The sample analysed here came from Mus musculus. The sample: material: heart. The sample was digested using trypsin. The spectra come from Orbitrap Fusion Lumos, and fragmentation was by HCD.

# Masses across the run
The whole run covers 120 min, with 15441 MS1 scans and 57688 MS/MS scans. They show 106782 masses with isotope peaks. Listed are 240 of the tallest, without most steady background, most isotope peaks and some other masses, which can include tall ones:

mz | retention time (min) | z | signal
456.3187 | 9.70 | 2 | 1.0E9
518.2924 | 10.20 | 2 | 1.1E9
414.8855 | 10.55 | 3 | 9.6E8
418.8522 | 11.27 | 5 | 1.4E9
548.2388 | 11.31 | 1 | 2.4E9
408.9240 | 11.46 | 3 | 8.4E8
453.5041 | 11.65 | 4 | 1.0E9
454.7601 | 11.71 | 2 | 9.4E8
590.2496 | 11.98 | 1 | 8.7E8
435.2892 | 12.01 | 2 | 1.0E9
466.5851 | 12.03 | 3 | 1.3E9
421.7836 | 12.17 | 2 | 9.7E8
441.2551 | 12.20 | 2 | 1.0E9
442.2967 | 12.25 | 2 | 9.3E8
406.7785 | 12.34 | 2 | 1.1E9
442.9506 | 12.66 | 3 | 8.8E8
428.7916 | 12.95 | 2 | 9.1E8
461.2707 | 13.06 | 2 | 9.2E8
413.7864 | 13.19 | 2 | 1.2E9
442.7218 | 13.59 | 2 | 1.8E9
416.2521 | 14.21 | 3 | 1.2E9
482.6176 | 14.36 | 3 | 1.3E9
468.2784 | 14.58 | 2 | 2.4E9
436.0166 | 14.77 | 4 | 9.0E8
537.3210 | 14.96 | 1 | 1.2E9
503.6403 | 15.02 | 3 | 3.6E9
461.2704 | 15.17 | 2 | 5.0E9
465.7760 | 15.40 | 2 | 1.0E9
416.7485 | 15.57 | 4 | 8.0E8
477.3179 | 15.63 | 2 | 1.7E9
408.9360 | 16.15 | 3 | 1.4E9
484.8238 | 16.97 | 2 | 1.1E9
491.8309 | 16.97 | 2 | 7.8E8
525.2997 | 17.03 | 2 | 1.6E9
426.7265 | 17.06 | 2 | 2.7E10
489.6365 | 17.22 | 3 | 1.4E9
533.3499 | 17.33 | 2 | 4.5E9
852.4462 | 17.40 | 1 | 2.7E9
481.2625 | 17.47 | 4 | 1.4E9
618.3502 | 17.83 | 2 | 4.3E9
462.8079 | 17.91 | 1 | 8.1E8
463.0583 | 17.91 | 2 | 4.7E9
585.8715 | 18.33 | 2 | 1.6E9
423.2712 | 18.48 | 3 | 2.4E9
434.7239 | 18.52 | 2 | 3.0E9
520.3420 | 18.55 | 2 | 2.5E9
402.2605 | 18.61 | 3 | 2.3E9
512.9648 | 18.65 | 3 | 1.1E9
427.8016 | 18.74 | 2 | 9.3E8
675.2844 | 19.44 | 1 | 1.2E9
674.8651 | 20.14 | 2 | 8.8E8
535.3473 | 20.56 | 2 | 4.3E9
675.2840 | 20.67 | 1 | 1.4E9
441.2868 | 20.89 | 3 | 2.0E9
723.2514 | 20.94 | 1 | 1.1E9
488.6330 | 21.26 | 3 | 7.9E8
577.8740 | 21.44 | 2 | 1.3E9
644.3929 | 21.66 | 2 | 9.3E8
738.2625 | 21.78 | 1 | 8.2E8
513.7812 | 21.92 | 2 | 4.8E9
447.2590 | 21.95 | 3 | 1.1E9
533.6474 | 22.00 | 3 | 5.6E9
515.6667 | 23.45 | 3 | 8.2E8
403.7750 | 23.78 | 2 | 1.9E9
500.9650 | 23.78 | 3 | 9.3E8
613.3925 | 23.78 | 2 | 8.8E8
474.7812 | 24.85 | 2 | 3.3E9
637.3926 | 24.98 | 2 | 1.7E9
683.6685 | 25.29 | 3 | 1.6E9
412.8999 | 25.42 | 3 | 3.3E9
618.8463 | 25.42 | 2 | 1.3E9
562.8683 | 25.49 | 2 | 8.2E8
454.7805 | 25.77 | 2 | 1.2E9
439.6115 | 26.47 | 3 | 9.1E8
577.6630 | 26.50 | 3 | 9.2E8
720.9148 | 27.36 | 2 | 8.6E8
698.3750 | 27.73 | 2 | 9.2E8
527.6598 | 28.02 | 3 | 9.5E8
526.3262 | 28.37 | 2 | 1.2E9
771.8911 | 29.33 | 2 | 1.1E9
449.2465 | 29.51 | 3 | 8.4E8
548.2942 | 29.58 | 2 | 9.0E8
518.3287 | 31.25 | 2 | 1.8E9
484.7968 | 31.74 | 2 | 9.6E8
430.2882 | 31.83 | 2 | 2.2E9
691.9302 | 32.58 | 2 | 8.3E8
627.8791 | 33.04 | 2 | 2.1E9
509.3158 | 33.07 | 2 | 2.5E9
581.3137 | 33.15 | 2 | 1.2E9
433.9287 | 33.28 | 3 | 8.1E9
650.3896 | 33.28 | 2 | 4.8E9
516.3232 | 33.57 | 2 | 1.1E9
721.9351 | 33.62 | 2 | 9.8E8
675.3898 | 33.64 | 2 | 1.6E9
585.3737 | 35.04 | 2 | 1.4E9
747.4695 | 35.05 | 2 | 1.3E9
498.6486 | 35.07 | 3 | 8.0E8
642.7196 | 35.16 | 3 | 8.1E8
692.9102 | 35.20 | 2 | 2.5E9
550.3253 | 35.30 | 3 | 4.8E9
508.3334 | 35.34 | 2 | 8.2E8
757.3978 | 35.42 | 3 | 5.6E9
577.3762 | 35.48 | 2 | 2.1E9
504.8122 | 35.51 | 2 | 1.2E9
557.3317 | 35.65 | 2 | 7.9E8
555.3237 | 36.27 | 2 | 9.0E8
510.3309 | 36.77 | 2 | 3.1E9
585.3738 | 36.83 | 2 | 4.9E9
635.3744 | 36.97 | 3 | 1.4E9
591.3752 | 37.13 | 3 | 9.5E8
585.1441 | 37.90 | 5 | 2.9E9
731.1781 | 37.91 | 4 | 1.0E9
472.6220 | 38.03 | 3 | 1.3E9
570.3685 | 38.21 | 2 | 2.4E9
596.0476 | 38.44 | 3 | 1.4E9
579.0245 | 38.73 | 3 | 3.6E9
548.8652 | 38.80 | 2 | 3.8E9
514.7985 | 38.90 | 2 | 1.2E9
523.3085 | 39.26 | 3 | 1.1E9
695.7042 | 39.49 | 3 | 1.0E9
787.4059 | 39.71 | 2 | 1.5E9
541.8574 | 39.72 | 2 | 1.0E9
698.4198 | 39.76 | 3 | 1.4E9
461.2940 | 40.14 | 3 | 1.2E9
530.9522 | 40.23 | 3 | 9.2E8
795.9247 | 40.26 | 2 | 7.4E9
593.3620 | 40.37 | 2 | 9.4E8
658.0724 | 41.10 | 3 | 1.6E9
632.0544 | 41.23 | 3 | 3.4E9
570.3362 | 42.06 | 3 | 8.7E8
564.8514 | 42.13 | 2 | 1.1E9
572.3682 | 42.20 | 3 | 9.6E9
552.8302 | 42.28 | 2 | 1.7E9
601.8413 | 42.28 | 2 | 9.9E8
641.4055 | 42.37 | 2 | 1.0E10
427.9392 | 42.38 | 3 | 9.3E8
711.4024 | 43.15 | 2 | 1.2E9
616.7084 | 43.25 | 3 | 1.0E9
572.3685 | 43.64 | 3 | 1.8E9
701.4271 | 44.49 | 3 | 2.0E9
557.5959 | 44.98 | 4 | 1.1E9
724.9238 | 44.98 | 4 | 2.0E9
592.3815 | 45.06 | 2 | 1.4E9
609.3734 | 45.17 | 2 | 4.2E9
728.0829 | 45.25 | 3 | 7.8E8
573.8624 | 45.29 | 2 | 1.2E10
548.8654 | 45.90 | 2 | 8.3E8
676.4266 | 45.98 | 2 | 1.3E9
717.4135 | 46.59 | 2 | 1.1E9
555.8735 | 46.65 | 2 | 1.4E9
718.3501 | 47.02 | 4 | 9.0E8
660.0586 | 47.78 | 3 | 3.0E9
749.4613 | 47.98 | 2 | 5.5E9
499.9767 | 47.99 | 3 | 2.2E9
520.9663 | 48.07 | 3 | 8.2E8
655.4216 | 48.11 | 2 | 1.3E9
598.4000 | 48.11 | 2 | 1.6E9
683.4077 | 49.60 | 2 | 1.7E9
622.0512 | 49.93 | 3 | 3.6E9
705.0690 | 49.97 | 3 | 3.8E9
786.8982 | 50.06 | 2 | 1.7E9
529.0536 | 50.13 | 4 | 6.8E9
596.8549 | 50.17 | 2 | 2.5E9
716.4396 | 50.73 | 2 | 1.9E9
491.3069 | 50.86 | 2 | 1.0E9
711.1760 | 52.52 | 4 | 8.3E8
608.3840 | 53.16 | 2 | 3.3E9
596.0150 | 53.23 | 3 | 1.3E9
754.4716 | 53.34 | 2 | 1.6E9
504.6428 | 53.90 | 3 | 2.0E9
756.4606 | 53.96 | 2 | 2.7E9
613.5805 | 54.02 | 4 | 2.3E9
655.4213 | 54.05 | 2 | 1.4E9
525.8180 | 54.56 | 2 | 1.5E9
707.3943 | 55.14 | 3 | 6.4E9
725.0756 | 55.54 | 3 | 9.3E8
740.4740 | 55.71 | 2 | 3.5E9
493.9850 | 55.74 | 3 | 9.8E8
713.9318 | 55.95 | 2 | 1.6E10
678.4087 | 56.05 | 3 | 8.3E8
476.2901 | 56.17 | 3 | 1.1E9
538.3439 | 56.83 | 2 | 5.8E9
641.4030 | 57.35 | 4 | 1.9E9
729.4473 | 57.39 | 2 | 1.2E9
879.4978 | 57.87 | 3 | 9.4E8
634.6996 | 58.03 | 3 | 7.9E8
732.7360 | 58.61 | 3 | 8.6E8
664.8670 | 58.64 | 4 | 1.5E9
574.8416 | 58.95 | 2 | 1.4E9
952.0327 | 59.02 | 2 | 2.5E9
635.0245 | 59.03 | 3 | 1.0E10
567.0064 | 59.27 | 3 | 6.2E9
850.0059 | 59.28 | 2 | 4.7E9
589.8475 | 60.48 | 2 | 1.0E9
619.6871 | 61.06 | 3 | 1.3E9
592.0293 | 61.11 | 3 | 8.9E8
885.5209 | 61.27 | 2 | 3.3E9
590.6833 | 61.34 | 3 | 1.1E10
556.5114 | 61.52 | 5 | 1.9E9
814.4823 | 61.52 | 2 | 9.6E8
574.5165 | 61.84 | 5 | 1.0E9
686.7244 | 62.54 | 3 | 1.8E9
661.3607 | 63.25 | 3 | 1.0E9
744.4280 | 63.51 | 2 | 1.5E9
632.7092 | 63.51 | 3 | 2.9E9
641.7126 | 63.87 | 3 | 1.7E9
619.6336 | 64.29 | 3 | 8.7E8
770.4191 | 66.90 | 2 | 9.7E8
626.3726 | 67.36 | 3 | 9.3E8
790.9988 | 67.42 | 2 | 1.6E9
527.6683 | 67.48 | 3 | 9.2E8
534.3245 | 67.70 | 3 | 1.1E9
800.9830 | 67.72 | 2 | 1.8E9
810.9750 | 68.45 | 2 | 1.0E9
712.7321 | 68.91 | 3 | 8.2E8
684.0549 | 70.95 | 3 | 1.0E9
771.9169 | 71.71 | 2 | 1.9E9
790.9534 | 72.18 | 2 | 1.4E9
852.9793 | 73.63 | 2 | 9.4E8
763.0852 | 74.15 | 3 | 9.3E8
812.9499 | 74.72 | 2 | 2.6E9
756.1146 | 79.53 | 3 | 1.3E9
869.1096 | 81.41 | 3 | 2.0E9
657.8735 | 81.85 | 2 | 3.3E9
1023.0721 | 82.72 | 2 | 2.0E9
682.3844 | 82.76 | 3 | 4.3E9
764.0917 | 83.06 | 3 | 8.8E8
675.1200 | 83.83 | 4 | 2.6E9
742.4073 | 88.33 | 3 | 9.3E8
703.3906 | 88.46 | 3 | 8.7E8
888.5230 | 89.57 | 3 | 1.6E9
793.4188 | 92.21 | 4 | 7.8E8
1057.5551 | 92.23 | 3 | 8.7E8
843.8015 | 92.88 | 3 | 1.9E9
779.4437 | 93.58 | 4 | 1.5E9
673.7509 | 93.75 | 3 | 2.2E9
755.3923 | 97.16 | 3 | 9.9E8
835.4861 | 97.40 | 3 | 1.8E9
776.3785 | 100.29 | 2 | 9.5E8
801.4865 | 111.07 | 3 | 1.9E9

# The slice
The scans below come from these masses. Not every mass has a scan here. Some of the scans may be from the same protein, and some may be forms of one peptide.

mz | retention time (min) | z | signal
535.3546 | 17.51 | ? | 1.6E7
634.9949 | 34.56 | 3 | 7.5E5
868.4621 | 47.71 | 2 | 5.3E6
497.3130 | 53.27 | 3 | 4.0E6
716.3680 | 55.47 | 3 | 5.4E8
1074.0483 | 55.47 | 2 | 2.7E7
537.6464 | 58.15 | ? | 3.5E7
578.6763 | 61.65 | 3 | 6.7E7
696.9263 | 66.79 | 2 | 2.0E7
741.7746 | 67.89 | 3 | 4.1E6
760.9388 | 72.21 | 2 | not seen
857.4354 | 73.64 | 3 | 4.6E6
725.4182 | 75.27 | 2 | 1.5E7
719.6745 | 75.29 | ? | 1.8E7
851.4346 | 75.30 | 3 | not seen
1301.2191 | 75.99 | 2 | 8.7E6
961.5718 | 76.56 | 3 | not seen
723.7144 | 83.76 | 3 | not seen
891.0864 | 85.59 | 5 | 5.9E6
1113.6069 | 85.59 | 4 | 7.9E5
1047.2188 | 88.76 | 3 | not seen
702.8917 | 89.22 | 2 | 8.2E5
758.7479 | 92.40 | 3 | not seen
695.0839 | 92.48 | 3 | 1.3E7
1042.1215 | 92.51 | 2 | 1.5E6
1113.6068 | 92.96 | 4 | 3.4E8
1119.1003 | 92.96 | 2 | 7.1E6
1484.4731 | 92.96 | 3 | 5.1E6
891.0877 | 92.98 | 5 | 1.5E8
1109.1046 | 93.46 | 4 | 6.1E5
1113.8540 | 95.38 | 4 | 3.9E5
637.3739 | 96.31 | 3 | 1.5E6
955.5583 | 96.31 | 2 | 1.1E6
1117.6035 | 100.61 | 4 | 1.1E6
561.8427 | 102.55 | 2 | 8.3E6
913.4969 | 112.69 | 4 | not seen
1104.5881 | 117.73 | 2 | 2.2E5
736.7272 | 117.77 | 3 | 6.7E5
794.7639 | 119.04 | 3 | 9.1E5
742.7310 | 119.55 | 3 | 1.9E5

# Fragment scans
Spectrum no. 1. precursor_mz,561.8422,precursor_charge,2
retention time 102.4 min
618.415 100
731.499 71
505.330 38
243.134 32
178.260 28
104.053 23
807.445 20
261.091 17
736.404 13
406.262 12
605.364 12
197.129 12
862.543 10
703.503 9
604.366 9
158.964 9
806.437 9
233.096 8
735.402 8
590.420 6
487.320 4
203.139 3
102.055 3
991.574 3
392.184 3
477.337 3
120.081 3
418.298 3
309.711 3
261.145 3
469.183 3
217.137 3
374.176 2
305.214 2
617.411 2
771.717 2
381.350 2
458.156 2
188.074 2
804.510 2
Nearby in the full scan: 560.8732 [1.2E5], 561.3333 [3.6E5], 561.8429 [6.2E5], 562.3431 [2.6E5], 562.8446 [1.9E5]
Call: (+304.21)-TVLIMEL 0.99
Interpreted peaks: b3 618.415; b4 731.499; b2 505.330; y2-H2O 243.134; imm M 104.053; internal ME 261.091; b1 406.262; b5 862.543; a4 703.503; internal ME-CO 233.096; a3 590.420; b2-H2O 487.320; imm E 102.055; b6 991.574; y3 392.184; a2 477.337; y2 261.145; y3-H2O 374.176; tag ion 305.214

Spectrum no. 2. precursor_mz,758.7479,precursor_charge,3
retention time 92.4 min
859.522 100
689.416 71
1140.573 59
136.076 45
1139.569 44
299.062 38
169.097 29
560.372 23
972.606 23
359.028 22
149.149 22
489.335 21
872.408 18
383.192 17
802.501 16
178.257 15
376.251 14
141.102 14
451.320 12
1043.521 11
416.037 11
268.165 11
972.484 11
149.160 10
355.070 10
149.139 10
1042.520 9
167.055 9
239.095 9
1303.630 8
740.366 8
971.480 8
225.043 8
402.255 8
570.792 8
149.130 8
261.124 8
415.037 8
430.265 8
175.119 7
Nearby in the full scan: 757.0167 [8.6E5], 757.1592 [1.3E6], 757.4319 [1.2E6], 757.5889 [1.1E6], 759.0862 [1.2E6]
Call: (+304.21)-AIAELGIYPAVDPLD(-18.01)STSR 0.30; alternatively (+304.21)-AIAELGIYPAVDPLDST(-18.01)SR 0.20; alternatively (+304.21)-AIAELGIYPAVDPLDS(-18.01)TSR 0.15; alternatively (+304.21)-AIAELGIYPAVDPLDSTS(-18.01)R 0.15
Positional isomers that this scan does not fully resolve.
Interpreted peaks for the first candidate: b6 859.522; b4 689.416; y11 isotope 1140.573; imm Y 136.076; y11 1139.569; internal PA 169.097; b3 560.372; b7 972.606; b2 489.335; y8 872.408; internal PAVD 383.192; b5 802.501; b1 376.251; internal PA-CO 141.102; y10 isotope 1043.521; internal PAV 268.165; y10 1042.520; y9 971.480; internal YP 261.124; y1 175.119

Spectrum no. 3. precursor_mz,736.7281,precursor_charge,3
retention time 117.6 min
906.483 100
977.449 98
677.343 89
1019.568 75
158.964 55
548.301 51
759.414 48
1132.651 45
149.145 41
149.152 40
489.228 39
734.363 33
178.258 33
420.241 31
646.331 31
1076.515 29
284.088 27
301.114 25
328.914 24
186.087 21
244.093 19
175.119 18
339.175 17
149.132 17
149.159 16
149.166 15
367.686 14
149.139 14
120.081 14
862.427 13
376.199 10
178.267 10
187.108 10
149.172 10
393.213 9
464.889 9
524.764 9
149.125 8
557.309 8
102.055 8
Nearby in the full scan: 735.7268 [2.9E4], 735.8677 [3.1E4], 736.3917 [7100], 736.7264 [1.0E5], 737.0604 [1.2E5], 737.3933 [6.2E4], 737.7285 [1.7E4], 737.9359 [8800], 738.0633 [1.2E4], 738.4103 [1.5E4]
Call: (+304.21)-DQEGQDVLLFID(-18.01)NIFR 0.85
Interpreted peaks: y7 906.483; b6 977.449; b3 677.343; y8 1019.568; b2 548.301; y6 759.414; y9 1132.651; b4 734.363; b1 420.241; y5 646.331; b7 1076.515; internal GQD 301.114; internal GQ 186.087; internal QD 244.093; y1 175.119; imm F 120.081; b5 862.427; imm E 102.055

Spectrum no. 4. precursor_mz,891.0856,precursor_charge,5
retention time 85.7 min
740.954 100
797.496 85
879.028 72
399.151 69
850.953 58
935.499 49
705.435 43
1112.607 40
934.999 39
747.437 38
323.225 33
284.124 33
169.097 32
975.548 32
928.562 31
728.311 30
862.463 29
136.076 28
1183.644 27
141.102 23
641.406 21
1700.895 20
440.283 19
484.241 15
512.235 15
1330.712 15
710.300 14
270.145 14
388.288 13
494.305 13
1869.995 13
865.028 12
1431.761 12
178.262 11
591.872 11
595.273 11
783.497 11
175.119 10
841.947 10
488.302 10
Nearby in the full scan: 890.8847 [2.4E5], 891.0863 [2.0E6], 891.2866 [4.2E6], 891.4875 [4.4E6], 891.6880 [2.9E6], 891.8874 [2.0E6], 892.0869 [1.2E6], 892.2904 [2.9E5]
Call: (+304.21)-K(+304.21)GSITSVQAIYVPADDLTDPAPATTFAHLDATTVLSR 0.90
Interpreted peaks: b9++ 740.954; b10++ 797.496; b11++ 879.028; internal PADD 399.151; y16++ 850.953; y18++ isotope 935.499; b8++ 705.435; y10 1112.607; y18++ 934.999; y7 747.437; internal PAD 284.124; internal PA 169.097; y9 975.548; b12++ 928.562; y8 862.463; imm Y 136.076; y11 1183.644; internal PA-CO 141.102; b7++ 641.406; y16 1700.895; internal PADDL 512.235; y12 1330.712; internal PAT 270.145; y13 1431.761; b6++ 591.872; y1 175.119; y16-H2O++ 841.947

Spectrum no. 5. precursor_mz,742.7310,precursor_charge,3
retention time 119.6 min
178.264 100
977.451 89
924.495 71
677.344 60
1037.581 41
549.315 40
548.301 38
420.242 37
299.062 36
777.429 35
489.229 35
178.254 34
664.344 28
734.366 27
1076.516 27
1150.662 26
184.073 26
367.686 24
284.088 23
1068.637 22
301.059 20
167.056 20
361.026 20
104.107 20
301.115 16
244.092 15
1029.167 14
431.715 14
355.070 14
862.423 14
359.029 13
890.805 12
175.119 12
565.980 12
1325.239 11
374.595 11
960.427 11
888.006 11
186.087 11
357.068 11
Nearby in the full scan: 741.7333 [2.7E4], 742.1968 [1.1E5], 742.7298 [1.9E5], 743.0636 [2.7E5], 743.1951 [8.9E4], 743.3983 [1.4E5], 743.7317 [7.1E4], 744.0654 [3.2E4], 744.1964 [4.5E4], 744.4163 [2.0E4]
Compared with scan 3, the neutral mass is about 18.01 Da heavier. Recurring here: scan 3's b1, b2, b3, b4, b5, b6, b7 and y1. Moved by the same mass: that scan's y5 to 664.344, y6 to 777.429, y7 to 924.495, y8 to 1037.581, y9 to 1150.662.
Call: (+304.21)-DQEGQDVLLFIDNIFR 0.99
Interpreted peaks: b6 977.451; y7 924.495; b3 677.344; y8 1037.581; y4 549.315; b2 548.301; b1 420.242; y6 777.429; y5 664.344; b4 734.366; b7 1076.516; y9 1150.662; internal GQD 301.115; internal QD 244.092; b5 862.423; y1 175.119; b6-NH3 960.427; internal GQ 186.087

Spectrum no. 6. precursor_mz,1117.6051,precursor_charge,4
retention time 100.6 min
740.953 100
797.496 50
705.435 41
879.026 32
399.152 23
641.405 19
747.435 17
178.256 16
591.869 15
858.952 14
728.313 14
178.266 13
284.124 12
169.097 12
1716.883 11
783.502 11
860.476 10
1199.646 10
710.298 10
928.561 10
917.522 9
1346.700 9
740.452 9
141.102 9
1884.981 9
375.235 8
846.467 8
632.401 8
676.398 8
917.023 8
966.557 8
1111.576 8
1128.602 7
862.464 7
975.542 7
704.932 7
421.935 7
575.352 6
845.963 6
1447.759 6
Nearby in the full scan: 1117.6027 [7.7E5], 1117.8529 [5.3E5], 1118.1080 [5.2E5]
Against scan 4, this peptide measures about 16.00 Da heavier. Shared peaks include scan 4's b8++, b9++, b10++, b11++, b12++, y7, y8 and y9. Moved by the same mass: that scan's y10 to 1128.602, y11 to 1199.646, y12 to 1346.700, y13 to 1447.759, y16 to 1716.883.
Call: (+304.21)-K(+304.21)GSITSVQAIYVPADDLTDPAPATTFAH(+15.99)LDATTVLSR 0.90
Interpreted peaks: b9++ 740.953; b10++ 797.496; b8++ 705.435; b11++ 879.026; internal PADD 399.152; b7++ 641.405; y7 747.435; b6++ 591.869; y16++ 858.952; internal PAD 284.124; internal PA 169.097; y16 1716.883; y11 1199.646; b12++ 928.561; y12 1346.700; internal PA-CO 141.102; y18 1884.981; y3 375.235; b7-H2O++ 632.401; y6 676.398; y10-NH3 1111.576; y10 1128.602; y8 862.464; y9 975.542; y5 575.352; y13 1447.759

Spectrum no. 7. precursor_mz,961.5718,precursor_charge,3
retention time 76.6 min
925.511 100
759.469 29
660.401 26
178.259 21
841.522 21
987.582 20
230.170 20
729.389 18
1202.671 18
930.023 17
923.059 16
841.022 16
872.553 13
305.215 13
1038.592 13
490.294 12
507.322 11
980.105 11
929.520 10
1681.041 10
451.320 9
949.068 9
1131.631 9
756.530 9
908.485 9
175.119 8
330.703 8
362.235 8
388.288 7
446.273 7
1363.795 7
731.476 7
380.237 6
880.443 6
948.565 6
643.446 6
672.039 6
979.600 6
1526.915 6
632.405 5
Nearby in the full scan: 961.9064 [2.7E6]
Call: (+304.21)-GQK(+42.01)VLDSGAPIK(+304.21)IPVGPETLGR 0.90
Interpreted peaks: y9 925.511; b4 759.469; b3 660.401; y13++ isotope 841.522; b6 987.582; y7 729.389; b9 1202.671; b12++ 923.059; y13++ 841.022; b5 872.553; tag ion 305.215; y10 1038.592; b2 490.294; b13++ isotope 980.105; y13 1681.041; y16++ isotope 949.068; b8 1131.631; internal PIK(+304.21)I 756.530; y9-NH3 908.485; y1 175.119; b3++ 330.703; b1 362.235; y4 446.273; a4 731.476; b4++ 380.237; y16++ 948.565; internal PIK(+304.21) 643.446; b13++ 979.600; a3 632.405

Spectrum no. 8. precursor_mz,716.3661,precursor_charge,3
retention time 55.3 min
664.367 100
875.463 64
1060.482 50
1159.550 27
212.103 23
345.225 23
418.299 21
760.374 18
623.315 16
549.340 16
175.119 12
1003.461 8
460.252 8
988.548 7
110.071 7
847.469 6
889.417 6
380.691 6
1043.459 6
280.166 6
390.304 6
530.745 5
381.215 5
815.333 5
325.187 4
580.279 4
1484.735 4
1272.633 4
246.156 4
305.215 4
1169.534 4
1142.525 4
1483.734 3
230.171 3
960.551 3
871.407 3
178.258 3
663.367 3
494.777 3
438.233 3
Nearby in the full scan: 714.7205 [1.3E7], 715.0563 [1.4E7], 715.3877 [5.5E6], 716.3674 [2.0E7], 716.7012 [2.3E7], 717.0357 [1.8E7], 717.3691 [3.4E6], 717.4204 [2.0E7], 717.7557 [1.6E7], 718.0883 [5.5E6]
Call: (+304.21)-IMDPNIVGNEHYDVAR 0.99
Interpreted peaks: b3 664.367; b5 875.463; y9 1060.482; y10 1159.550; internal PN 212.103; y3 345.225; b1 418.299; y6 760.374; y5 623.315; b2 549.340; y1 175.119; y8 1003.461; y4 460.252; b6 988.548; imm H 110.071; a5 847.469; y7 889.417; y6++ 380.691; y9-NH3 1043.459; a1 390.304; y9++ 530.745; internal PNI 325.187; y10++ 580.279; y13 isotope 1484.735; y11 1272.633; y2 246.156; tag ion 305.215; y10-NH3 1142.525; y13 1483.734; a6 960.551; y7-H2O 871.407

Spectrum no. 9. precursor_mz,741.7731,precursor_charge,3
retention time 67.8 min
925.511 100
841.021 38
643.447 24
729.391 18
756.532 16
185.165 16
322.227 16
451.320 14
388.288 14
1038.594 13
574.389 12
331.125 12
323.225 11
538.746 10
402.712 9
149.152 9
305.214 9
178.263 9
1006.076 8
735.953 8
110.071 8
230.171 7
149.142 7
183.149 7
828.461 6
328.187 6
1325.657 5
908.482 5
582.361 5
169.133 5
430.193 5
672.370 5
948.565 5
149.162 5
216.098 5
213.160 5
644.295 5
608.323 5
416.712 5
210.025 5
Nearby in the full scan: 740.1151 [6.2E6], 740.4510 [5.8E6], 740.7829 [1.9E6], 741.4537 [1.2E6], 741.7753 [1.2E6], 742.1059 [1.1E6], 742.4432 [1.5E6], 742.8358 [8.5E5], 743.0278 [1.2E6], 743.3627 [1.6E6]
Compared with scan 7, this peptide measures about 659.40 Da lighter. Recurring here: scan 7's y7, y9, y10, y13++ and y16++. Moved by the same mass: that scan's b5 to 213.160 (b2 here), b6 to 328.187 (b3 here).
Call: VLDSGAPIK(+304.21)IPVGPETLGR 0.99
Interpreted peaks: y9 925.511; y13++ 841.021; internal PIK(+304.21) 643.447; y7 729.391; internal PIK(+304.21)I 756.532; a2 185.165; y10 1038.594; internal DSGA 331.125; tag ion 305.214; y17++ 1006.076; y11++ 735.953; y8 828.461; b3 328.187; y9-NH3 908.482; y6 672.370; y16++ 948.565; internal SGA 216.098; b2 213.160

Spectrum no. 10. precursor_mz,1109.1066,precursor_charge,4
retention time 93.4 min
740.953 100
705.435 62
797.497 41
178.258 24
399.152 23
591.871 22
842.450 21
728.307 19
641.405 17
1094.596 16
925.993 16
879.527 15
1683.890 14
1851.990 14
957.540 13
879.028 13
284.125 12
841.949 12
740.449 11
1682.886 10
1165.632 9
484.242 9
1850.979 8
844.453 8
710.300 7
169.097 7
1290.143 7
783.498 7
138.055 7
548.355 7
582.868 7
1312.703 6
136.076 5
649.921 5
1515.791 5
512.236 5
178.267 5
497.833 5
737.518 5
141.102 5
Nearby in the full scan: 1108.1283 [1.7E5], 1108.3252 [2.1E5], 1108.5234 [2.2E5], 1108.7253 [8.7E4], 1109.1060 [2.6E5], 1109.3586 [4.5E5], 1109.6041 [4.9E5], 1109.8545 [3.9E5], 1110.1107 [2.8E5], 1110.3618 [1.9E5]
Call: (+304.21)-K(+304.21)GSITSVQAIYVPADDLTDPAPATTFAHLD(-18.01)ATTVLSR 0.15; alternatively (+304.21)-K(+304.21)GSITSVQAIYVPADDLTDPAPATTFAHLDAT(-18.01)TVLSR 0.10; alternatively (+304.21)-K(+304.21)GSITSVQAIYVPADDLTDPAPATTFAHLDATT(-18.01)VLSR 0.10; alternatively (+304.21)-K(+304.21)GSITSVQAIYVPADDLTDPAPATTFAHLDATTVLS(-18.01)R 0.05
Positional isomers that this scan does not fully resolve.
Interpreted peaks for the first candidate: b9++ 740.953; b8++ 705.435; b10++ 797.497; internal PADD 399.152; b6++ 591.871; y16++ isotope 842.450; b7++ 641.405; y10 1094.596; y18++ 925.993; b11++ isotope 879.527; y16 isotope 1683.890; y18 isotope 1851.990; y9 957.540; b11++ 879.028; internal PAD 284.125; y16++ 841.949; y16 1682.886; y11 1165.632; y18 1850.979; y8 844.453; internal PA 169.097; b5++ 548.355; b6-H2O++ 582.868; y12 1312.703; imm Y 136.076; internal PADDL 512.236; b4++ 497.833; b1 737.518; internal PA-CO 141.102

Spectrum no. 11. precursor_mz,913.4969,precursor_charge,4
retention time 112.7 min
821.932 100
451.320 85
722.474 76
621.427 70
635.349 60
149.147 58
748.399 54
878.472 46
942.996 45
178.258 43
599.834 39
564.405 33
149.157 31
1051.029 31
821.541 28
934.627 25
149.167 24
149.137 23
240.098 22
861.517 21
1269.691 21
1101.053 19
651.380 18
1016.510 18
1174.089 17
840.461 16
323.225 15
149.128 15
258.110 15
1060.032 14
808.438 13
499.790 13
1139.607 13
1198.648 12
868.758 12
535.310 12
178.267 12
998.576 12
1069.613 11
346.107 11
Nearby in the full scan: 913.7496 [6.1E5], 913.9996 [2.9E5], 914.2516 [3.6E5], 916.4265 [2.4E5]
Call: (+304.21)-QFAPIHAEAPEFIEM(+15.99)SVEQEILVTGIK(+304.21) 0.98
Interpreted peaks: b12++ 821.932; y1 451.320; y4 722.474; y3 621.427; b9++ 635.349; b11++ 748.399; b13++ 878.472; b14++ 942.996; b8++ 599.834; y2 564.405; b16-H2O++ 1051.029; y5 821.541; y6 934.627; internal EQ-H2O 240.098; b5 861.517; b9 1269.691; b17-NH3++ 1101.053; b3 651.380; b15++ 1016.510; b18++ 1174.089; internal EQ 258.110; b16++ 1060.032; b6++ 499.790; b8 1198.648; b7++ 535.310; b6 998.576; b7 1069.613

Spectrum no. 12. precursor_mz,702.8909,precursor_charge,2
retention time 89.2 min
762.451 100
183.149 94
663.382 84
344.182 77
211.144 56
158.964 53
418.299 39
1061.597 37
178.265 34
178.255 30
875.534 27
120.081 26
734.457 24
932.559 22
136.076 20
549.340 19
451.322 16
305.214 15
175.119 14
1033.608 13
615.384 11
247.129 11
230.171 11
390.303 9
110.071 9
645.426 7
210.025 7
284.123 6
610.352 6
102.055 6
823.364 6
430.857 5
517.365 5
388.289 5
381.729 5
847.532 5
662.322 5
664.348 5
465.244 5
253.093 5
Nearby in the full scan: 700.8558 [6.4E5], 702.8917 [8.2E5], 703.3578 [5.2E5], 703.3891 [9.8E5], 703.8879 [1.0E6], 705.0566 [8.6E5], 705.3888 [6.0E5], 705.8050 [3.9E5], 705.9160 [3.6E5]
Call: (+304.21)-IMNVIGEPID 0.99
Interpreted peaks: b4 762.451; internal PI-CO 183.149; b3 663.382; y3 344.182; internal PI 211.144; b1 418.299; b7 1061.597; b5 875.534; a4 734.457; b6 932.559; b2 549.340; tag ion 305.214; a7 1033.608; y2 247.129; a1 390.303; internal GEP 284.123; imm E 102.055

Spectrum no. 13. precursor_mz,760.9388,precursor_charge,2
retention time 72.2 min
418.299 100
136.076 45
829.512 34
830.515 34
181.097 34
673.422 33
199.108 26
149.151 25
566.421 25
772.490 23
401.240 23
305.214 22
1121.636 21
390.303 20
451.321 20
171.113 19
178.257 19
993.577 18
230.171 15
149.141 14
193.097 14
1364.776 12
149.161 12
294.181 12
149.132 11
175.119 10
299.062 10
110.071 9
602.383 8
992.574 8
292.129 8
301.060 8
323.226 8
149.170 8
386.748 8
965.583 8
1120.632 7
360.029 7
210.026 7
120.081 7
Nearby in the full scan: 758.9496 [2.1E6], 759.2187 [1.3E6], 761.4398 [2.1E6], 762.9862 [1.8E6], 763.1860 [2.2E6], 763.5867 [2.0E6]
Call: (+304.21)-IPSAVGYQPTLA 0.99
Interpreted peaks: b1 418.299; imm Y 136.076; b6 829.512; b6 isotope 830.515; internal PT-H2O 181.097; b4 673.422; internal PT 199.108; b5 772.490; y4 401.240; tag ion 305.214; a1 390.303; internal AV 171.113; b3 602.383; b7 992.574; internal YQ 292.129; b8 1120.632

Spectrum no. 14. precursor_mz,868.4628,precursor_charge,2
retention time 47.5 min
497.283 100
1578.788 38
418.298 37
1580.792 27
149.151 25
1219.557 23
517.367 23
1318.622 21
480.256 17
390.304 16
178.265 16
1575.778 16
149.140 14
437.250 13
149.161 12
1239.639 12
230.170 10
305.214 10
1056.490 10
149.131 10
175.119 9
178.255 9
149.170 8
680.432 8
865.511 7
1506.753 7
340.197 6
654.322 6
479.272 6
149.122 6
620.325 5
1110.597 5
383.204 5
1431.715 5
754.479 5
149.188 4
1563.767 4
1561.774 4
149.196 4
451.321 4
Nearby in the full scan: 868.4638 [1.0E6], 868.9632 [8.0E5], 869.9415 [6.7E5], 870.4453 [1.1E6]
Call: (+304.21)-LVYGQMNEPPGAR 0.99
Interpreted peaks: y5 497.283; b1 418.298; y11 1219.557; b2 517.367; y12 1318.622; y5-NH3 480.256; a1 390.304; b8 1239.639; tag ion 305.214; y10 1056.490; y1 175.119; b3 680.432; b5 865.511; b7 1110.597; y4-NH3 383.204

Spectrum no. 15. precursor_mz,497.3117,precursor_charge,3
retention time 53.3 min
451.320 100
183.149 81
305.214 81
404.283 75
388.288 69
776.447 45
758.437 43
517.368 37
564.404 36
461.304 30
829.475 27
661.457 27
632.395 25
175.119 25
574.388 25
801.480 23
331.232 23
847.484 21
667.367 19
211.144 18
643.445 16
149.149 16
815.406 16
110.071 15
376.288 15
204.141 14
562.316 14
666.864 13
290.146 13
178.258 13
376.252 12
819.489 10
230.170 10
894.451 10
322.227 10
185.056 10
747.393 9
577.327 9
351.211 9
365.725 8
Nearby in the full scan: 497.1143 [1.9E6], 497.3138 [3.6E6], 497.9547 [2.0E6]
Call: unidentified

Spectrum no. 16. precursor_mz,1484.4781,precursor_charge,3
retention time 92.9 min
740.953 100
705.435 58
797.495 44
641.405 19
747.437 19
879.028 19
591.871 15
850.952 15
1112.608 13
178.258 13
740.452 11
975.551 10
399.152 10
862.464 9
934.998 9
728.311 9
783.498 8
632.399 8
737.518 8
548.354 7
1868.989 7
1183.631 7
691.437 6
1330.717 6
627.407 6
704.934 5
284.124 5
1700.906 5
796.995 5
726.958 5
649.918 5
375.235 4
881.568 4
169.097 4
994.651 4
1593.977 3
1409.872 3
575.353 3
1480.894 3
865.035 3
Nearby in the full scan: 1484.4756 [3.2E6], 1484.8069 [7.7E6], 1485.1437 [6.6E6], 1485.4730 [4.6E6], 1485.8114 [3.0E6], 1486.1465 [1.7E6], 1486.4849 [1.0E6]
The same neutral mass as scan 4, in a different charge state, but 7 min later. Recurring here: that scan's y7, y8, y9, y10, y12, y16, y16++ and y18++.
Call: (+304.21)-K(+304.21)GSITSVQAIYVPADDLTDPAPATTFAHLDATTVLSR 0.99
Interpreted peaks: b9++ 740.953; b8++ 705.435; b10++ 797.495; b7++ 641.405; y7 747.437; b11++ 879.028; b6++ 591.871; y16++ 850.952; y10 1112.608; y9 975.551; internal PADD 399.152; y8 862.464; y18++ 934.998; b7-H2O++ 632.399; b1 737.518; b5++ 548.354; y18 1868.989; y12 1330.717; internal PAD 284.124; y16 1700.906; y3 375.235; b3 881.568; internal PA 169.097; b4 994.651; b10 1593.977; b8 1409.872; y5 575.353; b9 1480.894

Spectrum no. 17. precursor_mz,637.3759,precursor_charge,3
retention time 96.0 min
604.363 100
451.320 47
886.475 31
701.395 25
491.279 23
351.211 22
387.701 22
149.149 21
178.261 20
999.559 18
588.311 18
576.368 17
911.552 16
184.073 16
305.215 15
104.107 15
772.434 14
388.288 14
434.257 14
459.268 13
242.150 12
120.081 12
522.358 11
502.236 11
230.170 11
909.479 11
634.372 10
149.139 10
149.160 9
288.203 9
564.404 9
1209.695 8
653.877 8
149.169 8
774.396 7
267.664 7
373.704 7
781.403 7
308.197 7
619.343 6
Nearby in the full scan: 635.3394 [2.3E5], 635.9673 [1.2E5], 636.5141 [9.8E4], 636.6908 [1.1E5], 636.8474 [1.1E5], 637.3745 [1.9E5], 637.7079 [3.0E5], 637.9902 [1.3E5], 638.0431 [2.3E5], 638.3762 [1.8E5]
Call: (+304.21)-EGLPPILNALEVQGR 0.99
Interpreted peaks: b3 604.363; y8 886.475; y6 701.395; b2 491.279; y9 999.559; y5 588.311; a3 576.368; b6 911.552; tag ion 305.215; y7 772.434; b1 434.257; y4 459.268; y12++ 653.877; internal LPP 308.197

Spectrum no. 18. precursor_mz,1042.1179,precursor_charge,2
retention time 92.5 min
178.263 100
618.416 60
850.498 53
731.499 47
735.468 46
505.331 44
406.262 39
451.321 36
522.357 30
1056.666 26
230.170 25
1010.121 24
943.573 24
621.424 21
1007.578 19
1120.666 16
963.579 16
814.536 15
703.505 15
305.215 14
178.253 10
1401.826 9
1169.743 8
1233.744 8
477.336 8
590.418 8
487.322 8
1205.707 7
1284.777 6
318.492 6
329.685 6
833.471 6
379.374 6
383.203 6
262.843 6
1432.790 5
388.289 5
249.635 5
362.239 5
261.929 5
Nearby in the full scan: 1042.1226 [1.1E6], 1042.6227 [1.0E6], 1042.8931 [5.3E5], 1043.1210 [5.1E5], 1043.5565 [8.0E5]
Relative to scan 1, the neutral mass is about 960.55 Da heavier. Recurring here: that scan's b1, b2, b3 and b4.
Call: (+304.21)-TVLIM(+15.99)ELIN(+0.98)NVAK(+304.21) 0.95
Interpreted peaks: b3 618.416; y5 850.498; b4 731.499; y4 735.468; b2 505.331; b1 406.262; y1 451.321; y2 522.357; b7-CH4SO 1056.666; prec-CH4SO++ 1010.121; b6-CH4SO 943.573; y3 621.424; b6 1007.578; b7 1120.666; y6 963.579; b5-CH4SO 814.536; a4 703.505; tag ion 305.215; y10-CH4SO 1401.826; b8-CH4SO 1169.743; b8 1233.744; a2 477.336; a3 590.418; b2-H2O 487.322; y8 1205.707; b9-CH4SO 1284.777; y5-NH3 833.471

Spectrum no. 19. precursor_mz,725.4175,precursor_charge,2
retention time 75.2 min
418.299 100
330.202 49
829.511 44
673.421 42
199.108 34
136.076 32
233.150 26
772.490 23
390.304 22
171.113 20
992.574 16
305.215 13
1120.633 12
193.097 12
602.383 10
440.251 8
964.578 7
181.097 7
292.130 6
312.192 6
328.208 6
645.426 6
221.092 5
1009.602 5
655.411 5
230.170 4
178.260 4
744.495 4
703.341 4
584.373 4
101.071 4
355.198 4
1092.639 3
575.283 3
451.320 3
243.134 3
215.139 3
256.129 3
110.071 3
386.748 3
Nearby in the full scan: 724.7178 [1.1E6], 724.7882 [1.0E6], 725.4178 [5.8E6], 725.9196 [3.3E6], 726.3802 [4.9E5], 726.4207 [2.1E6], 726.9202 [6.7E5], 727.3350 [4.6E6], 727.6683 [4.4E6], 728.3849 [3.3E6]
Against scan 13, the neutral mass is about 71.04 Da lighter. Recurring here: scan 13's b1, b3, b4, b5, b6, b7 and b8. Moved by the same mass: scan 13's y4 to 330.202 (y3 here).
Call: (+304.21)-IPSAVGYQPTL 0.99
Interpreted peaks: b1 418.299; y3 330.202; b6 829.511; b4 673.421; internal PT 199.108; imm Y 136.076; y2 233.150; b5 772.490; a1 390.304; internal AV 171.113; b7 992.574; tag ion 305.215; b8 1120.633; internal GY-CO 193.097; b3 602.383; y4-H2O 440.251; a7 964.578; internal PT-H2O 181.097; internal YQ 292.130; y3-H2O 312.192; a4 645.426; internal GY 221.092; b4-H2O 655.411; a5 744.495; b3-H2O 584.373; imm Q 101.071; internal PSAV 355.198; a8 1092.639; internal PSAVGY 575.283; y2-H2O 215.139; internal PSA 256.129

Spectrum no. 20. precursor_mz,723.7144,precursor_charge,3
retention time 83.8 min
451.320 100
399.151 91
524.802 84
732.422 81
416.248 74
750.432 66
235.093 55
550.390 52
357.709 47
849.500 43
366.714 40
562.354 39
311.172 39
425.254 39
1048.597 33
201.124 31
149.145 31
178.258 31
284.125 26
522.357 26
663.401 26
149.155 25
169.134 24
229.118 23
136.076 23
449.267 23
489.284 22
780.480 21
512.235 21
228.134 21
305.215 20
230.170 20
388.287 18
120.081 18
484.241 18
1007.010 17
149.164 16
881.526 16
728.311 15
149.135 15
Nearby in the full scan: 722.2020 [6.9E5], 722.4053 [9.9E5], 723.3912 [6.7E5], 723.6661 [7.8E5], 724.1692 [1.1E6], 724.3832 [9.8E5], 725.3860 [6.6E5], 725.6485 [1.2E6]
Call: (+304.21)-GSITSVQAIYVPADDLTD 0.90
Interpreted peaks: internal PADD 399.151; b5-H2O 732.422; b5 750.432; y2 235.093; b6 849.500; b3 562.354; b8 1048.597; internal PAD 284.125; b4 663.401; imm Y 136.076; b2 449.267; internal PADDL 512.235; tag ion 305.215; y7-H2O 728.311

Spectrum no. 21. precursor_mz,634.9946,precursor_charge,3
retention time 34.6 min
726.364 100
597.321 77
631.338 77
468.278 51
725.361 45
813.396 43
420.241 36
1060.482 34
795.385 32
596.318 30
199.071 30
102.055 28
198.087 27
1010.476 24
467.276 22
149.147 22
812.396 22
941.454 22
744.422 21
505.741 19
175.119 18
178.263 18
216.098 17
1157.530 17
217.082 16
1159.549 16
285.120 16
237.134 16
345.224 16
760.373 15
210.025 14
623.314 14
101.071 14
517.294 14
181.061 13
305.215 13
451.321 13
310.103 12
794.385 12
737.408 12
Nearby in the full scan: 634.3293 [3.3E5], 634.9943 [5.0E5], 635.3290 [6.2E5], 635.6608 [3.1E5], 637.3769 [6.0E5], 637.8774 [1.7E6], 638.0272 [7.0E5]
Against scan 8, the neutral mass is about 244.11 Da lighter. The peaks in common include that scan's y1, y3, y5, y6, y9 and y10. Shifted by that mass: scan 8's b3 to 420.241 (b1 here), b5 to 631.338 (b3 here), b6 to 744.422 (b4 here).
Call: (+304.21)-DPNIVGNEHYDVAR 0.99
Interpreted peaks: b3 631.338; b1 420.241; y9 1060.482; imm E 102.055; b4 744.422; y1 175.119; y10 1159.549; y3 345.224; y6 760.373; y5 623.314; b2 517.294; tag ion 305.215

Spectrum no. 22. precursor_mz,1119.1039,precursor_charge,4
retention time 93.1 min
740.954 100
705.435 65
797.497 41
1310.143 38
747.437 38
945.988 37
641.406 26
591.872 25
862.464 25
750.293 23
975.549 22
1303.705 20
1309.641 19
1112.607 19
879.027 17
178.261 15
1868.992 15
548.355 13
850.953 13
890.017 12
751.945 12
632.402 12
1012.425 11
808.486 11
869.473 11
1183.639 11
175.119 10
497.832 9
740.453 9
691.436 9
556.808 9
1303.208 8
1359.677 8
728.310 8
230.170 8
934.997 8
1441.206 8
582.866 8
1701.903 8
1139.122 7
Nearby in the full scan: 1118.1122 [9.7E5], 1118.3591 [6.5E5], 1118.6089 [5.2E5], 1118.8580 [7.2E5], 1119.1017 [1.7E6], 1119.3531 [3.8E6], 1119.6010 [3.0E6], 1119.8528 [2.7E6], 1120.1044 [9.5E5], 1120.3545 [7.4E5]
Call: (+304.21)-K(+304.21)GSITSVQAIYVPADDLTDPAPATTFAHLDATTVLSR + a sodium ion in place of a proton (+21.982 Da) (site open) 0.40
Interpreted peaks: b9++ 740.954; b8++ 705.435; b10++ 797.497; y25++ isotope 1310.143; y7 747.437; b7++ 641.406; b6++ 591.872; y8 862.464; y9 975.549; b19++ isotope 1303.705; y25++ 1309.641; y10 1112.607; b11++ 879.027; y18 1868.992; b5++ 548.355; y16++ 850.953; b7-H2O++ 632.402; y11 1183.639; y1 175.119; b4++ 497.832; y10++ 556.808; b19++ 1303.208; y18++ 934.997; b6-H2O++ 582.866

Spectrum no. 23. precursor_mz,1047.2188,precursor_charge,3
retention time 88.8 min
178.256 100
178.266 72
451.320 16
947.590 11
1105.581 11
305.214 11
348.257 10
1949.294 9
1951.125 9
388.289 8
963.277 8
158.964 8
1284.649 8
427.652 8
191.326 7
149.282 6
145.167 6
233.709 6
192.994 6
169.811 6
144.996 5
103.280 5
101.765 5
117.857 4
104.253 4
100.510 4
Call: not identified

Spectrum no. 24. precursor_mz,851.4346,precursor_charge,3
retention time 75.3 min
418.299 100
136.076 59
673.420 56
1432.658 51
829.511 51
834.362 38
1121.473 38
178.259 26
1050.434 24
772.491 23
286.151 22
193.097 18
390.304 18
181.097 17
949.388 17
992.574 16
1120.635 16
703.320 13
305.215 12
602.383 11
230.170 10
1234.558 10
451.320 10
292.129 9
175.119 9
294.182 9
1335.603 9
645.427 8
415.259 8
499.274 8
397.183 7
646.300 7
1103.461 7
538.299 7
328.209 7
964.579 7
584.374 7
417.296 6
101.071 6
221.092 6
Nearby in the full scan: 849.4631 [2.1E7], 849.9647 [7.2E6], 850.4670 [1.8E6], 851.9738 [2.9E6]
Compared with scan 13, the neutral mass is about 1031.42 Da heavier. The peaks in common include scan 13's b1, b3, b4, b5, b6, b7 and b8. Moved by the same mass: scan 13's y4 to 1432.658 (y13 here).
Call: (+304.21)-IPSAVGYQPTLATDMGTMQE(-18.01)R 0.90
Interpreted peaks: b1 418.299; imm Y 136.076; b4 673.420; y13 1432.658; b6 829.511; y7 834.362; y10 1121.473; y9 1050.434; b5 772.491; y2 286.151; internal GY-CO 193.097; a1 390.304; y8 949.388; b7 992.574; b8 1120.635; y6 703.320; tag ion 305.215; b3 602.383; y11 1234.558; internal YQ 292.129; y1 175.119; y12 1335.603; a4 645.427; y3-NH3 397.183; y5 646.300; y10-H2O 1103.461; a7 964.579; b3-H2O 584.374; imm Q 101.071; internal GY 221.092

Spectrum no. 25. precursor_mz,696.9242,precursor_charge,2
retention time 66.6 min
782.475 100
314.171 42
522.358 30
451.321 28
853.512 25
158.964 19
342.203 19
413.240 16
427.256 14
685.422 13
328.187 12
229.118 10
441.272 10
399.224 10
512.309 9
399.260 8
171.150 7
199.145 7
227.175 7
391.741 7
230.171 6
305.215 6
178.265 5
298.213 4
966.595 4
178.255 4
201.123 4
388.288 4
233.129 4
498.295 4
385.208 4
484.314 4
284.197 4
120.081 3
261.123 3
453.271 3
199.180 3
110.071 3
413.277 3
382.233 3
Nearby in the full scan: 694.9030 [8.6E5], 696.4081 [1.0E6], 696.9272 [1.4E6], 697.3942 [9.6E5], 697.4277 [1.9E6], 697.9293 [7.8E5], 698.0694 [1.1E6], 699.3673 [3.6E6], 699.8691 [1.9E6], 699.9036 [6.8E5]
Call: VVDLLAPYAK(+304.21) 0.99
Interpreted peaks: y4 782.475; b3 314.171; y2 522.358; y1 451.321; y5 853.512; internal DLL 342.203; internal DLLA 413.240; b4 427.256; y3 685.422; internal VDL 328.187; internal DL 229.118; internal VDLL 441.272; a4 399.260; a2 171.150; b2 199.145; internal LL 227.175; tag ion 305.215; internal LLA 298.213; y6 966.595; internal DL-CO 201.123; internal PY-CO 233.129; internal PY 261.123; internal LL-CO 199.180

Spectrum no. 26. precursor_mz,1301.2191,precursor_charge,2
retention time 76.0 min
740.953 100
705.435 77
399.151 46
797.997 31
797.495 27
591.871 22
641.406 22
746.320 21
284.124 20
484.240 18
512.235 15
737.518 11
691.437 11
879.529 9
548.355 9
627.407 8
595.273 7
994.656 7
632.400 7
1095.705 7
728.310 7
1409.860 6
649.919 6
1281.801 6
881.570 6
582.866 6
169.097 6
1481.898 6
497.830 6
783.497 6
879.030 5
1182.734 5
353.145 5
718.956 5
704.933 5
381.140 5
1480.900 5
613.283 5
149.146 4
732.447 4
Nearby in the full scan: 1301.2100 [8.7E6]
Against scan 20, the neutral mass is about 432.30 Da heavier. Shifted by that mass: that scan's b2 to 881.570 (b3 here), b3 to 994.656 (b4 here), b4 to 1095.705 (b5 here), b5 to 1182.734 (b6 here), b6 to 1281.801 (b7 here).
Call: (+304.21)-K(+304.21)GSITSVQAIYVPADDLTD 0.99
Interpreted peaks: b9++ 740.953; internal PADD 399.151; b10++ isotope 797.997; b10++ 797.495; y7 746.320; internal PAD 284.124; internal PADDL 512.235; b1 737.518; b11++ isotope 879.529; b4 994.656; b5 1095.705; y7-H2O 728.310; b8 1409.860; b7 1281.801; b3 881.570; b9 isotope 1481.898; b11++ 879.030; b6 1182.734; b9 1480.900; internal PADDLT 613.283; b9-NH3++ 732.447

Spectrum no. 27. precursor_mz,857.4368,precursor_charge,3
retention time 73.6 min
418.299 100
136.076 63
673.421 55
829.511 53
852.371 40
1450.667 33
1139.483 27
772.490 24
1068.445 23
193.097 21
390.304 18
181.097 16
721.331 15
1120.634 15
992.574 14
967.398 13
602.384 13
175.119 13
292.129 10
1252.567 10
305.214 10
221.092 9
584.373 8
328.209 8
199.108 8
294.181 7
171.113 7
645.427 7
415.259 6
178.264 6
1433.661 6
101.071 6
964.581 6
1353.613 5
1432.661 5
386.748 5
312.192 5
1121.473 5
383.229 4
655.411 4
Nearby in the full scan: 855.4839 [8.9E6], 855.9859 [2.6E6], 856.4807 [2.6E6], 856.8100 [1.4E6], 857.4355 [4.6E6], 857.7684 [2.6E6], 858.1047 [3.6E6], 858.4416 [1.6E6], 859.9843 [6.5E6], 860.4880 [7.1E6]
Against scan 24, this peptide measures about 18.01 Da heavier. Recurring here: scan 24's b1, b3, b4, b5, b6, b7, b8 and y1. Shifted by that mass: that scan's y6 to 721.331, y7 to 852.371, y8 to 967.398, y9 to 1068.445, y10 to 1139.483.
Call: (+304.21)-IPSAVGYQPTLATDMGTMQER 0.99
Interpreted peaks: b1 418.299; imm Y 136.076; b4 673.421; b6 829.511; y7 852.371; y13 1450.667; y10 1139.483; b5 772.490; y9 1068.445; internal GY-CO 193.097; a1 390.304; internal PT-H2O 181.097; y6 721.331; b8 1120.634; b7 992.574; y8 967.398; b3 602.384; y1 175.119; internal YQ 292.129; y11 1252.567; tag ion 305.214; internal GY 221.092; b3-H2O 584.373; internal PT 199.108; internal PTL-H2O 294.181; internal AV 171.113; a4 645.427; y13-H2O isotope 1433.661; imm Q 101.071; a7 964.581; y12 1353.613; y13-H2O 1432.661; internal PTL 312.192; y10-H2O 1121.473; internal PTLA 383.229; b4-H2O 655.411

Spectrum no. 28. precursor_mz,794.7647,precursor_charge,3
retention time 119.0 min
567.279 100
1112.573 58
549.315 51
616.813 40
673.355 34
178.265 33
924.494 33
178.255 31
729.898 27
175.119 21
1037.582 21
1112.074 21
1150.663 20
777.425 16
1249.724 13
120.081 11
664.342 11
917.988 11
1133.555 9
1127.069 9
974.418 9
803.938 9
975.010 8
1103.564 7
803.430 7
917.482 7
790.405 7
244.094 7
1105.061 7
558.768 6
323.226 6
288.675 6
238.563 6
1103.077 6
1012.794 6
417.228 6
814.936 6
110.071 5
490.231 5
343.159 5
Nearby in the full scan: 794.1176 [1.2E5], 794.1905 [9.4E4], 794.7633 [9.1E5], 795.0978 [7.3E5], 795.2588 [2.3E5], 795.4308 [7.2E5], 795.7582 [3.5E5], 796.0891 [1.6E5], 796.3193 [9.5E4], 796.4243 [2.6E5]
Compared with scan 5, this peptide measures about 156.10 Da heavier. Shared peaks include that scan's y1, y4, y5, y6, y7, y8 and y9. Shifted by that mass: that scan's b6 to 1133.555 (b7 here).
Call: (+304.21)-RDQEGQDVLLFIDNIFR 0.99
Interpreted peaks: b7++ 567.279; y4 549.315; b8++ 616.813; b9++ 673.355; y7 924.494; b10++ 729.898; y1 175.119; y8 1037.582; y9 1150.663; y6 777.425; y10 1249.724; imm F 120.081; y5 664.342; b13++ isotope 917.988; b7 1133.555; b11++ isotope 803.938; b11++ 803.430; b13++ 917.482; internal DQ 244.094; b7-NH3++ 558.768; b2++ 288.675; b4++ 417.228; internal FIDN 490.231; internal QDV 343.159

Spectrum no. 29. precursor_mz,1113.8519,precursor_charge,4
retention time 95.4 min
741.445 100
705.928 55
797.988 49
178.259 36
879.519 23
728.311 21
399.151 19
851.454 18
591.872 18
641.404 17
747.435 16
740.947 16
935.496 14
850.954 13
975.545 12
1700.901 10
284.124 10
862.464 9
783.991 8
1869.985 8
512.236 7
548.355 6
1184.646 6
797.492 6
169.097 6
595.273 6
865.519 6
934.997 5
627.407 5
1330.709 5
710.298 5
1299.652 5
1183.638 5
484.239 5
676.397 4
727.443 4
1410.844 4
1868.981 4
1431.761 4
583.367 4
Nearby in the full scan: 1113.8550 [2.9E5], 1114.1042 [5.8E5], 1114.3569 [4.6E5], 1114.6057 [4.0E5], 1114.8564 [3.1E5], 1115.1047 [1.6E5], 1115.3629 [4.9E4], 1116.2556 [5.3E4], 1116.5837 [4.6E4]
Against scan 16, this peptide measures about 0.97 Da heavier. Recurring here: scan 16's y7, y8, y9, y12, y16, y16++, y18 and y18++. Moved by the same mass, divided by the ion's charge: that scan's b8 to 1410.844, b8++ to 705.928, b9++ to 741.445, b10++ to 797.988, b11++ to 879.519.
Call: (+304.21)-K(+304.21)GSITSVQ(+0.98)AIYVPADDLTDPAPATTFAHLDATTVLSR 0.90
Interpreted peaks: b9++ 741.445; b8++ 705.928; b10++ 797.988; b11++ 879.519; internal PADD 399.151; y16++ isotope 851.454; b6++ 591.872; b7++ 641.404; y7 747.435; y16++ 850.954; y9 975.545; y16 1700.901; internal PAD 284.124; y8 862.464; y18 isotope 1869.985; internal PADDL 512.236; b5++ 548.355; y11 isotope 1184.646; internal PA 169.097; y18++ 934.997; y12 1330.709; y11 1183.638; y6 676.397; b8 1410.844; y18 1868.981; y13 1431.761

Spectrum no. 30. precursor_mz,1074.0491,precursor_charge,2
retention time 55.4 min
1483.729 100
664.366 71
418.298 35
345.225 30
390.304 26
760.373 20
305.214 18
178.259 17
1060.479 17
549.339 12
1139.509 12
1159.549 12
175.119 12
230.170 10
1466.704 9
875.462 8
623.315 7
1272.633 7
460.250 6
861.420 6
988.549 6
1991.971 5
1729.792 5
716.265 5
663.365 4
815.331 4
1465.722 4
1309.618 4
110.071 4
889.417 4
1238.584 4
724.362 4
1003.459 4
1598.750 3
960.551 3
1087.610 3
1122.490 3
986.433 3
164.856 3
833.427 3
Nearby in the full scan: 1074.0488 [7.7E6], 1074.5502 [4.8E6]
Same neutral mass as scan 8, in a different charge state and at about the same time. Shared peaks include scan 8's y5, y6, y7, y8, y9, y10, y11 and y13.
Call: (+304.21)-IMDPNIVGNEHYDVAR 0.99
Interpreted peaks: y13 1483.729; b3 664.366; b1 418.298; y3 345.225; a1 390.304; y6 760.373; tag ion 305.214; y9 1060.479; b2 549.339; y10 1159.549; y1 175.119; y13-NH3 1466.704; b5 875.462; y5 623.315; y11 1272.633; y4 460.250; b6 988.549; y15 1729.792; y13-H2O 1465.722; imm H 110.071; y7 889.417; y8 1003.459; y14 1598.750; a6 960.551; b7 1087.610; y8-NH3 986.433

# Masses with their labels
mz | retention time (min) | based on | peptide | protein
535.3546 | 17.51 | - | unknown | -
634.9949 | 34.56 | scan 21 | (+304.21)-DPNIVGNEHYDVAR | Atp5f1b
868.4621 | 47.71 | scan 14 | (+304.21)-LVYGQMNEPPGAR | Atp5f1b
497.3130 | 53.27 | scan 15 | unknown | -
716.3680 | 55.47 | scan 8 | (+304.21)-IMDPNIVGNEHYDVAR | Atp5f1b
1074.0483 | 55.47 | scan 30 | (+304.21)-IMDPNIVGNEHYDVAR | Atp5f1b
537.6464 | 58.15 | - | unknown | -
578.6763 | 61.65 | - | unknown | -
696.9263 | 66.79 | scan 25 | VVDLLAPYAK(+304.21) | Atp5f1b
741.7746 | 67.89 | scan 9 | VLDSGAPIK(+304.21)IPVGPETLGR | Atp5f1b
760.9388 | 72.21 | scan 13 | (+304.21)-IPSAVGYQPTLA | Atp5f1b
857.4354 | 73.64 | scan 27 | (+304.21)-IPSAVGYQPTLATDMGTMQER | Atp5f1b
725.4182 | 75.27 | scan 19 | (+304.21)-IPSAVGYQPTL | Atp5f1b
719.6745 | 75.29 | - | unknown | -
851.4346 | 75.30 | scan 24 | (+304.21)-IPSAVGYQPTLATDMGTMQE(-18.01)R | Atp5f1b
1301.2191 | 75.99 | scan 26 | (+304.21)-K(+304.21)GSITSVQAIYVPADDLTD | Atp5f1b
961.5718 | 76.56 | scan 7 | (+304.21)-GQK(+42.01)VLDSGAPIK(+304.21)IPVGPETLGR | Atp5f1b
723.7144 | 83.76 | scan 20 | (+304.21)-GSITSVQAIYVPADDLTD | Atp5f1b
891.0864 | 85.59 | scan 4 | (+304.21)-K(+304.21)GSITSVQAIYVPADDLTDPAPATTFAHLDATTVLSR | Atp5f1b
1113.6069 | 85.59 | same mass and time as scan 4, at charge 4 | (+304.21)-K(+304.21)GSITSVQAIYVPADDLTDPAPATTFAHLDATTVLSR | Atp5f1b
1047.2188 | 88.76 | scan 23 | unknown | -
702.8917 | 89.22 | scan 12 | (+304.21)-IMNVIGEPID | Atp5f1b
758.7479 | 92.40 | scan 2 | (+304.21)-AIAELGIYPAVDPLD(-18.01)STSR (only a guess) | Atp5f1b, if the peptide is right
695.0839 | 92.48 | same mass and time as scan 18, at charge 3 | (+304.21)-TVLIM(+15.99)ELIN(+0.98)NVAK(+304.21) | Atp5f1b
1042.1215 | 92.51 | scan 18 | (+304.21)-TVLIM(+15.99)ELIN(+0.98)NVAK(+304.21) | Atp5f1b
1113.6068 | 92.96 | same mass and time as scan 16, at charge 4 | (+304.21)-K(+304.21)GSITSVQAIYVPADDLTDPAPATTFAHLDATTVLSR | Atp5f1b
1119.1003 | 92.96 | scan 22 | (+304.21)-K(+304.21)GSITSVQAIYVPADDLTDPAPATTFAHLDATTVLSR and a sodium ion in place of a proton (+21.982 Da), position not fixed by the fragments (only a guess) | Atp5f1b, if the peptide is right
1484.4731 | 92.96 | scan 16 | (+304.21)-K(+304.21)GSITSVQAIYVPADDLTDPAPATTFAHLDATTVLSR | Atp5f1b
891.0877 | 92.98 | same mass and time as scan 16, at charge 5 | (+304.21)-K(+304.21)GSITSVQAIYVPADDLTDPAPATTFAHLDATTVLSR | Atp5f1b
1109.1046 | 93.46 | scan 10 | (+304.21)-K(+304.21)GSITSVQAIYVPADDLTDPAPATTFAHLD(-18.01)ATTVLSR (only a guess) | Atp5f1b, if the peptide is right
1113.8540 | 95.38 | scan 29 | (+304.21)-K(+304.21)GSITSVQ(+0.98)AIYVPADDLTDPAPATTFAHLDATTVLSR | Atp5f1b
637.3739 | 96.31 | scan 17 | (+304.21)-EGLPPILNALEVQGR | Atp5f1b
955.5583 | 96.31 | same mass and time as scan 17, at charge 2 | (+304.21)-EGLPPILNALEVQGR | Atp5f1b
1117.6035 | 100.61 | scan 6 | (+304.21)-K(+304.21)GSITSVQAIYVPADDLTDPAPATTFAH(+15.99)LDATTVLSR | Atp5f1b
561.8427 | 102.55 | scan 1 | (+304.21)-TVLIMEL | Atp5f1b
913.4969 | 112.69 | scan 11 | (+304.21)-QFAPIHAEAPEFIEM(+15.99)SVEQEILVTGIK(+304.21) | Atp5f1b
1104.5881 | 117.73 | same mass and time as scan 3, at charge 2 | (+304.21)-DQEGQDVLLFID(-18.01)NIFR | Atp5f1b
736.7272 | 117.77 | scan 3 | (+304.21)-DQEGQDVLLFID(-18.01)NIFR | Atp5f1b
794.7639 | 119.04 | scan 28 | (+304.21)-RDQEGQDVLLFIDNIFR | Atp5f1b
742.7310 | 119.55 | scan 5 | (+304.21)-DQEGQDVLLFIDNIFR | Atp5f1b

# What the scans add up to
- Scans 1, 3, 4, 5, 6, 7, 8, 9, 11, 12, 13, 14, 16, 17, 18, 19, 20, 21, 24, 25, 26, 27, 28, 29 and 30: 19 peptides of ATP synthase F(1) complex catalytic subunit beta, mitochondrial (Atp5f1b, P56480). These scans cover residues 77-91, 122-153, 162-198, 213-225, 267-279, 294-310, 325-345, 351-387 and 407-422 of its 529 residues. Scans 2, 10 and 22 may belong here too.